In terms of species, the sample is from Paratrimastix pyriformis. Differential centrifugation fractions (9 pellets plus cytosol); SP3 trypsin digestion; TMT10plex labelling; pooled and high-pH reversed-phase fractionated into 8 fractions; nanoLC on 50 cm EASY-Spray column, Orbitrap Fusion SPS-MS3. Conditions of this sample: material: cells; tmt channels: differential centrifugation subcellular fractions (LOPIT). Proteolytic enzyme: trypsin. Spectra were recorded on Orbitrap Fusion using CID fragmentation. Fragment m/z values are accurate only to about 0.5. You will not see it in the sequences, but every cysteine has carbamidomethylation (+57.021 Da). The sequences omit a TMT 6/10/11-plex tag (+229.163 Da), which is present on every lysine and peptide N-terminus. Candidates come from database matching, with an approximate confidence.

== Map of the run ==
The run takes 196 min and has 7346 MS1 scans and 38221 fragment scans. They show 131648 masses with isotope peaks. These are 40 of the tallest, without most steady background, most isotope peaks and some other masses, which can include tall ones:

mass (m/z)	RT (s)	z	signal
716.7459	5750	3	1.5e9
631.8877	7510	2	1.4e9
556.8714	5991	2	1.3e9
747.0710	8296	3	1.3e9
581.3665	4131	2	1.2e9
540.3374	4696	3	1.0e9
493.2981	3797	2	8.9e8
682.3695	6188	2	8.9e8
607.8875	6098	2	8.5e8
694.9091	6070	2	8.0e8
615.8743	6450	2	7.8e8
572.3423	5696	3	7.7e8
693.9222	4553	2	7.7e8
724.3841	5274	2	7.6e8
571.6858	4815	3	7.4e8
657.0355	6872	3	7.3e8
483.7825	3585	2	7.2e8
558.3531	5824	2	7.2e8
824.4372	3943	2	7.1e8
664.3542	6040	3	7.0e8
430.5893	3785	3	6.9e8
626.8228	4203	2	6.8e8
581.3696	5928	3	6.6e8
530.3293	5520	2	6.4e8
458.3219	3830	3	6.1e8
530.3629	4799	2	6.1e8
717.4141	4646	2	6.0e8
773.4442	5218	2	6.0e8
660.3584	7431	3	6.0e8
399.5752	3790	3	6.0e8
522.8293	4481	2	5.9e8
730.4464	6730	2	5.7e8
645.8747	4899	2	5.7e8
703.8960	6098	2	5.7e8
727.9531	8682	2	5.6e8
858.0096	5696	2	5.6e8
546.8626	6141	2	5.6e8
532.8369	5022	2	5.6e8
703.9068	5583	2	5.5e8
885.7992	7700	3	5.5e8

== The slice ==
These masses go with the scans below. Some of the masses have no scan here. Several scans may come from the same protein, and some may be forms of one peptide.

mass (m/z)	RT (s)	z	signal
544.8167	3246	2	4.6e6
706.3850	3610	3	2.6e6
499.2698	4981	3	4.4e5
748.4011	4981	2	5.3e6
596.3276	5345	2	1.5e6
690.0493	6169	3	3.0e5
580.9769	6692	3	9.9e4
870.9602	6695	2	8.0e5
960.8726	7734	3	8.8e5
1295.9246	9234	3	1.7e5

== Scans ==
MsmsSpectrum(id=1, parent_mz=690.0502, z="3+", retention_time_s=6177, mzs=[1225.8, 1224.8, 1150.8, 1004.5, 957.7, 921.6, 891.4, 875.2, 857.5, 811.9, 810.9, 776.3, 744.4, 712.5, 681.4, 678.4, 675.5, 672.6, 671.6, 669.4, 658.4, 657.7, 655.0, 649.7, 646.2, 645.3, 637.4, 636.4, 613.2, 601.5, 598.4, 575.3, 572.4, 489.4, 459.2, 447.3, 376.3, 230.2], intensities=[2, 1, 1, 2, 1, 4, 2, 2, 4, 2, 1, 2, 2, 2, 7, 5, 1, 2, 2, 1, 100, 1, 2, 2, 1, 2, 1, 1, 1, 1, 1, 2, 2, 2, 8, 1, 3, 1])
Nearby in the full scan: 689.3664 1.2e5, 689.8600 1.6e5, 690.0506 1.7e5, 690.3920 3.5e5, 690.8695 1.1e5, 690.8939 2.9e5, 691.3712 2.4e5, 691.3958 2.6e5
Possible peptides: unknown

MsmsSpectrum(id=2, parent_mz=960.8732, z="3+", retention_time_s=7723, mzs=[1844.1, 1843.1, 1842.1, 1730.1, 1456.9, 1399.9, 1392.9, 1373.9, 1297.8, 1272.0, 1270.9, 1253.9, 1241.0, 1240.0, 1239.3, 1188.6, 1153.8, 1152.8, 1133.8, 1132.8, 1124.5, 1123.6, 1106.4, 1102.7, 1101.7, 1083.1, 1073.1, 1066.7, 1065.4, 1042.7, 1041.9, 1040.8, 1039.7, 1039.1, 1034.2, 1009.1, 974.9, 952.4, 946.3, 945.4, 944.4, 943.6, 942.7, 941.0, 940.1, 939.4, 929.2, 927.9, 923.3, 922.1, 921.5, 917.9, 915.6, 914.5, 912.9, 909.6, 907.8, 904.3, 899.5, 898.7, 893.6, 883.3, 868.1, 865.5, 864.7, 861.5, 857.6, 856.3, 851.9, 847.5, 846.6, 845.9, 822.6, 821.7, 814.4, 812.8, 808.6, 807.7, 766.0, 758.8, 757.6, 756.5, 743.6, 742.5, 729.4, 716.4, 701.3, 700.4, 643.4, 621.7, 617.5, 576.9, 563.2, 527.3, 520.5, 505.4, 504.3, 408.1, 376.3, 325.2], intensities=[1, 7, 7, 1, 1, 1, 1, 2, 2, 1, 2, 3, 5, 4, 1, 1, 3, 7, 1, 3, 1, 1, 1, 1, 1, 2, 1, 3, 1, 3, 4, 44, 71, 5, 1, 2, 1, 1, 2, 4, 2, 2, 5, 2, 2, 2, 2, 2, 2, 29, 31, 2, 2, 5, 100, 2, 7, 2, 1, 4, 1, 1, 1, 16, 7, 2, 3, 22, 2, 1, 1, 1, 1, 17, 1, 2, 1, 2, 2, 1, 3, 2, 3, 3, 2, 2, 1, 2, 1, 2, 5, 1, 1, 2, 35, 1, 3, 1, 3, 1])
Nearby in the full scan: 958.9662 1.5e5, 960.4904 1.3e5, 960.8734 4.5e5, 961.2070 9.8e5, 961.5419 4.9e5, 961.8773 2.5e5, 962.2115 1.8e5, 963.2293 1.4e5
Possible peptides:
1) HLYVNPLGFEGGQSLPPEVLQK (99%)
Protein: Splicing factor U2af 38 kDa subunit (PAPYR_10114, A0ABQ8UDX5)
Fragment annotation:
376.3  y1
504.3  y2
505.4  y2 isotope
520.5  y7^2+
617.5  y3
700.4  b10^2+
742.5  b4
757.6  b12^2+
821.7  b13^2+
856.3  b14-H2O^2+
912.9  b15-H2O^2+ or b15-NH3^2+
921.5  b15^2+
942.7  y6
943.6  y6 isotope
1039.7  y7
1040.8  y7 isotope
1066.7  b7
1083.1  b18^2+
1132.8  b19^2+
1152.8  y8
1153.8  y8 isotope
1270.9  b9
1272.0  b9 isotope
1456.9  b11
1842.1  b15
1843.1  b15 isotope

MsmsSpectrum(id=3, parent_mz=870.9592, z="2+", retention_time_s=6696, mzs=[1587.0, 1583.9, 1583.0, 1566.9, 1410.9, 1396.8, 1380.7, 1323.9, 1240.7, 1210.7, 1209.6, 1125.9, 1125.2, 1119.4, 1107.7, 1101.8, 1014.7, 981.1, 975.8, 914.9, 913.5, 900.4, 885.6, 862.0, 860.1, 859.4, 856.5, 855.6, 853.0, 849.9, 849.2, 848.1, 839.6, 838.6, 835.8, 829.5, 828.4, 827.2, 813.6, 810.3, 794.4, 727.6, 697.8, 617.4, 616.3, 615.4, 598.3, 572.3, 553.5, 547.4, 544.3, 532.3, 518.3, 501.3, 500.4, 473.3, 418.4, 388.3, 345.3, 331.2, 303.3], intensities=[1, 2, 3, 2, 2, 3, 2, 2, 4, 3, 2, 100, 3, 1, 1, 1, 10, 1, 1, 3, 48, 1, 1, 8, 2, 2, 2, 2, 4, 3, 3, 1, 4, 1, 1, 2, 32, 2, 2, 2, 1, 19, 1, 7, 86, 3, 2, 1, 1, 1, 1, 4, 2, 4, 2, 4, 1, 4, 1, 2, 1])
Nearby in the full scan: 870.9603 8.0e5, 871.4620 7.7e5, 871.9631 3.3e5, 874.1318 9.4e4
Possible peptides:
1) TGIDPN(+0.98)GEPVIGWR (99%)
Protein: CUB domain-containing protein (PAPYR_7370, A0ABQ8UIV4)
Fragment annotation:
388.3  b2
473.3  a3
501.3  b3
598.3  b4-H2O
616.3  b4
617.4  b4 isotope
727.6  y6
828.4  b6
829.5  b6 isotope
839.6  y7-NH3
862.0  parent-H2O^2+
913.5  y8
1014.7  b8
1125.9  y10
1210.7  b10
1240.7  y11

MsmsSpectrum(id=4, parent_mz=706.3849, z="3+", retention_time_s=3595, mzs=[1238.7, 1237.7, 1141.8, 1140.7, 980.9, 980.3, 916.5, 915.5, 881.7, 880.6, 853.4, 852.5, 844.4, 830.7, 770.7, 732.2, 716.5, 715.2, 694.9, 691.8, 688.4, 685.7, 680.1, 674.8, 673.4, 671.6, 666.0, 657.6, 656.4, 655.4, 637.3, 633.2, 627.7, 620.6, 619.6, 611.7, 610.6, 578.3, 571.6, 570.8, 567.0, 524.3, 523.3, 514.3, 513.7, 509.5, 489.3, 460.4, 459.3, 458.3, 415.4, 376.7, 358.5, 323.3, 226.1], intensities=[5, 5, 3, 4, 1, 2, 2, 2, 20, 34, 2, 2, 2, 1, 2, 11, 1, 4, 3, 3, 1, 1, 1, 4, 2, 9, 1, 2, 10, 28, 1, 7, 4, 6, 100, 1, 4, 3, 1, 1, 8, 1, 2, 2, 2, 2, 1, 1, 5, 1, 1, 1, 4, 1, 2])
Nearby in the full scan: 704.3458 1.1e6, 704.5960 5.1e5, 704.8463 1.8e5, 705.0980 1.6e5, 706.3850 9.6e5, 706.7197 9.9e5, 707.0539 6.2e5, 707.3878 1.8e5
Possible peptides:
1) QTPVPQPPQAEHKDS (99%)
Protein: CUB domain-containing protein (PAPYR_7370, A0ABQ8UIV4)
Fragment annotation:
459.3  b2
460.4  b2 isotope
578.3  y3
610.6  y9-H2O^2+
619.6  y9^2+
655.4  b4
656.4  b4 isotope
671.6  b14^3+
715.2  y4
732.2  y11^2+
844.4  y5
880.6  b6 or y14^2+
915.5  y6
1140.7  y8
1141.8  y8 isotope
1237.7  y9

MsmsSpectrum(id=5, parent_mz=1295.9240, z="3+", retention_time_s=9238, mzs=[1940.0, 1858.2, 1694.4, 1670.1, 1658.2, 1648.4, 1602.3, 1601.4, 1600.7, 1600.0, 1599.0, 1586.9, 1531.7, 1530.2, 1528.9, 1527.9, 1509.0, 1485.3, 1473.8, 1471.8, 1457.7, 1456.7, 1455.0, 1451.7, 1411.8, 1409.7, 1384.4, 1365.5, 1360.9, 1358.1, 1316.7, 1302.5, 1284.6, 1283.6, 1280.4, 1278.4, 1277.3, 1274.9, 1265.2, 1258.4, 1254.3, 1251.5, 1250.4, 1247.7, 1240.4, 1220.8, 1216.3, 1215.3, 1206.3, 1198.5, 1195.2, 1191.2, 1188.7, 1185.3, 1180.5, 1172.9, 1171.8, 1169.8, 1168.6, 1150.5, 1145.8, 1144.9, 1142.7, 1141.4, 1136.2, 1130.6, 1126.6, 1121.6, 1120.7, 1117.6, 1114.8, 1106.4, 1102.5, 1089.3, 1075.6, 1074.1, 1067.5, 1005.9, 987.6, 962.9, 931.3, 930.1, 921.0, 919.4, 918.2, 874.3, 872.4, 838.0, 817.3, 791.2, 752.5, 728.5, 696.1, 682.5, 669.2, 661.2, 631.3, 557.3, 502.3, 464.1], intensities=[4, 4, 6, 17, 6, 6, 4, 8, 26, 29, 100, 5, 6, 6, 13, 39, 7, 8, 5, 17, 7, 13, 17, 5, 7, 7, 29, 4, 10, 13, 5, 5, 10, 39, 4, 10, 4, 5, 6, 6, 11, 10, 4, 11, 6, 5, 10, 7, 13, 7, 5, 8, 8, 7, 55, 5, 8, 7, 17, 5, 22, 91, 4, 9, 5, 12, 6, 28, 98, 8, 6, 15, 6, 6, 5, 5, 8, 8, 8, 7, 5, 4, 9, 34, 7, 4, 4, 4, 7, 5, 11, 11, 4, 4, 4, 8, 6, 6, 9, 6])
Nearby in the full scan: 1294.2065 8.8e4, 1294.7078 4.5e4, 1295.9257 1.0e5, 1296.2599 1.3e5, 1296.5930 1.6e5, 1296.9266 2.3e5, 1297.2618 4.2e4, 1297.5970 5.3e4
Possible peptides:
1) CSDQAQPIDLVAAPGAIYEADGMYPADMGCQWR (90%)
Protein: CUB domain-containing protein (PAPYR_7370, A0ABQ8UIV4)
Fragment annotation:
919.4  b6
1106.4  b19-H2O^2+
1120.7  y9
1121.6  y9 isotope
1144.9  y20^2+
1180.5  y21^2+
1265.2  y23^2+
1283.6  y10
1284.6  y10 isotope
1302.5  b23^2+
1456.7  b11
1457.7  b11 isotope
1471.8  y12
1527.9  b12
1528.9  b12 isotope
1586.9  y13
1599.0  b13
1600.0  b13 isotope

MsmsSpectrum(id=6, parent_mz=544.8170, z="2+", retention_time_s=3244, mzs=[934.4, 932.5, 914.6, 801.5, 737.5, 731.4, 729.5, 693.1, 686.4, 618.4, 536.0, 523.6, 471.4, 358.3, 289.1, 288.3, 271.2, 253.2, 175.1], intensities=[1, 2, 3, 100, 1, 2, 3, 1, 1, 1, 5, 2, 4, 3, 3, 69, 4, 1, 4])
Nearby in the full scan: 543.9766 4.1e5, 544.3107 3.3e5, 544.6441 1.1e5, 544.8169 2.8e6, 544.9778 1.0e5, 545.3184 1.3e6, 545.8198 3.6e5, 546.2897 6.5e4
Possible peptides:
1) QISQDLR (99%)
Protein: Splicing factor U2af 38 kDa subunit (PAPYR_10114, A0ABQ8UDX5)
Fragment annotation:
175.1  y1
271.2  y2-NH3
288.3  y2
358.3  b1
471.4  b2
536.0  parent-H2O^2+
686.4  b4
731.4  y6
801.5  b5
914.6  b6

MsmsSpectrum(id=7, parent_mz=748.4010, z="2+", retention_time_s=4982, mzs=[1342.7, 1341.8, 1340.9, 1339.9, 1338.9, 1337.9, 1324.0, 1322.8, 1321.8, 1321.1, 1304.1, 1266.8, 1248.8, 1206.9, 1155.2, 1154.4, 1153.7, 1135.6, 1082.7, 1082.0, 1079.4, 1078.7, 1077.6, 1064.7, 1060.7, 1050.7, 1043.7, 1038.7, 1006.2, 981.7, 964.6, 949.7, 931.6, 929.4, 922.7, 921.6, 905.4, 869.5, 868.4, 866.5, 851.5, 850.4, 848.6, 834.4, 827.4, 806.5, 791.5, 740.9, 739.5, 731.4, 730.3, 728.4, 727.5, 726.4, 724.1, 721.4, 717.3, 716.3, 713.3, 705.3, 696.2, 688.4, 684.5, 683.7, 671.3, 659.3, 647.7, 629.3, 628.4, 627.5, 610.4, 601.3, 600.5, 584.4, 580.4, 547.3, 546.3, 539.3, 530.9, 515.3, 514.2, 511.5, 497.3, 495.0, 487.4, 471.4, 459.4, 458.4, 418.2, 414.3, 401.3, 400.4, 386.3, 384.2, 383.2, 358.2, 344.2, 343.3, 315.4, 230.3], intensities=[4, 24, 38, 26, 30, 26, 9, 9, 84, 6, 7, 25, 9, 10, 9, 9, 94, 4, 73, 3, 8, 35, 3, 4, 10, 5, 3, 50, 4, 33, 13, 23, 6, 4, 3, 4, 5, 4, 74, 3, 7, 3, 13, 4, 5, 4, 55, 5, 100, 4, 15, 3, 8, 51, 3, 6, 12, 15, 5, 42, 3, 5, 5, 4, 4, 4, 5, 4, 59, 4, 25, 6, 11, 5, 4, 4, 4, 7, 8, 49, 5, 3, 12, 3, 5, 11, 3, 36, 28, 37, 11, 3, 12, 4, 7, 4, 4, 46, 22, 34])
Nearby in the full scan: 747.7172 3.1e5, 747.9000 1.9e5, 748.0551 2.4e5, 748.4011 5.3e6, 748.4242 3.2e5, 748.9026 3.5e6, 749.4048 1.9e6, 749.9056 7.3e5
Possible peptides:
1) LATIYGTEQDR (99%)
Protein: Splicing factor U2af 38 kDa subunit (PAPYR_10114, A0ABQ8UDX5)
Fragment annotation:
315.4  a1
343.3  b1
386.3  a2
401.3  y3-NH3
414.3  b2
418.2  y3
487.4  a3
497.3  b3-H2O
515.3  b3
600.5  a4
610.4  b4-H2O
628.4  b4
629.3  b4 isotope
688.4  y6-NH3
705.3  y6
739.5  parent-H2O^2+
791.5  b5
848.6  b6
850.4  y7-H2O
851.5  y7-NH3
868.4  y7
869.5  y7 isotope
921.6  a7
931.6  b7-H2O
949.7  b7
981.7  y8
1060.7  b8-H2O
1064.7  y9-H2O
1078.7  b8
1082.7  y9
1135.6  y10-H2O
1153.7  y10
1206.9  b9
1321.8  b10
1322.8  b10 isotope

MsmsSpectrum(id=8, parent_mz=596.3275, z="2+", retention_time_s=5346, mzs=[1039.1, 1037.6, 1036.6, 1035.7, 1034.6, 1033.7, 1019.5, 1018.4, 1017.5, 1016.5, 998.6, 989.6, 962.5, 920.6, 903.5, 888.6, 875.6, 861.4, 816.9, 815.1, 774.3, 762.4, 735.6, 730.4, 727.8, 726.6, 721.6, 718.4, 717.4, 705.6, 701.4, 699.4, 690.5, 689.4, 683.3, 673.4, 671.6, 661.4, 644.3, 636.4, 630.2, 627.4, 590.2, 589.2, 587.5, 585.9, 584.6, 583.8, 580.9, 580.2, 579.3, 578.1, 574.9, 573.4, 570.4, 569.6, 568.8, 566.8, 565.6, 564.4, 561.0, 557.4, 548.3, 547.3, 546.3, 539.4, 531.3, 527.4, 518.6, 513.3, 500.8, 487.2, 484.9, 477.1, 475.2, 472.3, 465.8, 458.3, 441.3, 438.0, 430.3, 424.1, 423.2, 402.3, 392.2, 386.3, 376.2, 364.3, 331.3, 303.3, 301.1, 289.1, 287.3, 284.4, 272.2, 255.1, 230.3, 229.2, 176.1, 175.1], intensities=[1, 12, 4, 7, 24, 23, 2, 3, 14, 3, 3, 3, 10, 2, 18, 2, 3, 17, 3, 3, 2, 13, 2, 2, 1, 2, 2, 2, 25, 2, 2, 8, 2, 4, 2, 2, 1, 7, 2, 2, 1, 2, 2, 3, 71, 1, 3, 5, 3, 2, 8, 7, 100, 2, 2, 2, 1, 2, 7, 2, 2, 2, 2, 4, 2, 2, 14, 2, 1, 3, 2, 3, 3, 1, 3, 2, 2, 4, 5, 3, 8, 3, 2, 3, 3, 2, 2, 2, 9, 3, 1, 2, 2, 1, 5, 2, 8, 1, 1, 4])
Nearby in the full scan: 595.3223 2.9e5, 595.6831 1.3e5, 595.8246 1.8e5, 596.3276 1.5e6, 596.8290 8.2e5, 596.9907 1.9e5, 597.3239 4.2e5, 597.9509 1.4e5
Possible peptides:
1) TVTWWNR (99%)
Protein: CUB domain-containing protein (PAPYR_7370, A0ABQ8UIV4)
Fragment annotation:
175.1  y1
272.2  y2-NH3
303.3  a1
331.3  b1 or y4^2+
402.3  a2
430.3  b2
458.3  y3-NH3
475.2  y3
513.3  b3-H2O
531.3  b3
587.5  parent-H2O^2+
661.4  y4
689.4  a4
699.4  b4-H2O
717.4  b4
718.4  b4 isotope
762.4  y5
861.4  y6
903.5  b5
989.6  a6
1017.5  b6
1018.4  b6 isotope

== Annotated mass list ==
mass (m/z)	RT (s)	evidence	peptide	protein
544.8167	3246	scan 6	QISQDLR	Splicing factor U2af 38 kDa subunit (A0ABQ8UDX5)
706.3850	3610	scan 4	QTPVPQPPQAEHKDS	CUB domain-containing protein (A0ABQ8UIV4)
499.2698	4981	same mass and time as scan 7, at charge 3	LATIYGTEQDR	Splicing factor U2af 38 kDa subunit (A0ABQ8UDX5)
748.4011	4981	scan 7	LATIYGTEQDR	Splicing factor U2af 38 kDa subunit (A0ABQ8UDX5)
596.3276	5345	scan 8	TVTWWNR	CUB domain-containing protein (A0ABQ8UIV4)
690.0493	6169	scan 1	not assigned	-
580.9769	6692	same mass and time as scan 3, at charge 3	TGIDPN(+0.98)GEPVIGWR	CUB domain-containing protein (A0ABQ8UIV4)
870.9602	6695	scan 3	TGIDPN(+0.98)GEPVIGWR	CUB domain-containing protein (A0ABQ8UIV4)
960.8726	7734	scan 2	HLYVNPLGFEGGQSLPPEVLQK	Splicing factor U2af 38 kDa subunit (A0ABQ8UDX5)
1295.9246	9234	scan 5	CSDQAQPIDLVAAPGAIYEADGMYPADMGCQWR	CUB domain-containing protein (A0ABQ8UIV4)

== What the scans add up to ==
- Scans 2, 6 and 7: 3 peptides of Splicing factor U2af 38 kDa subunit (PAPYR_10114, A0ABQ8UDX5). These scans cover residues 61-71, 106-127 and 226-232 of its 540 residues.
- Scans 3, 4, 5 and 8: 4 peptides of CUB domain-containing protein (PAPYR_7370, A0ABQ8UIV4). These scans cover residues 81-113, 659-672, 976-982 and 1080-1094 of its 1094 residues.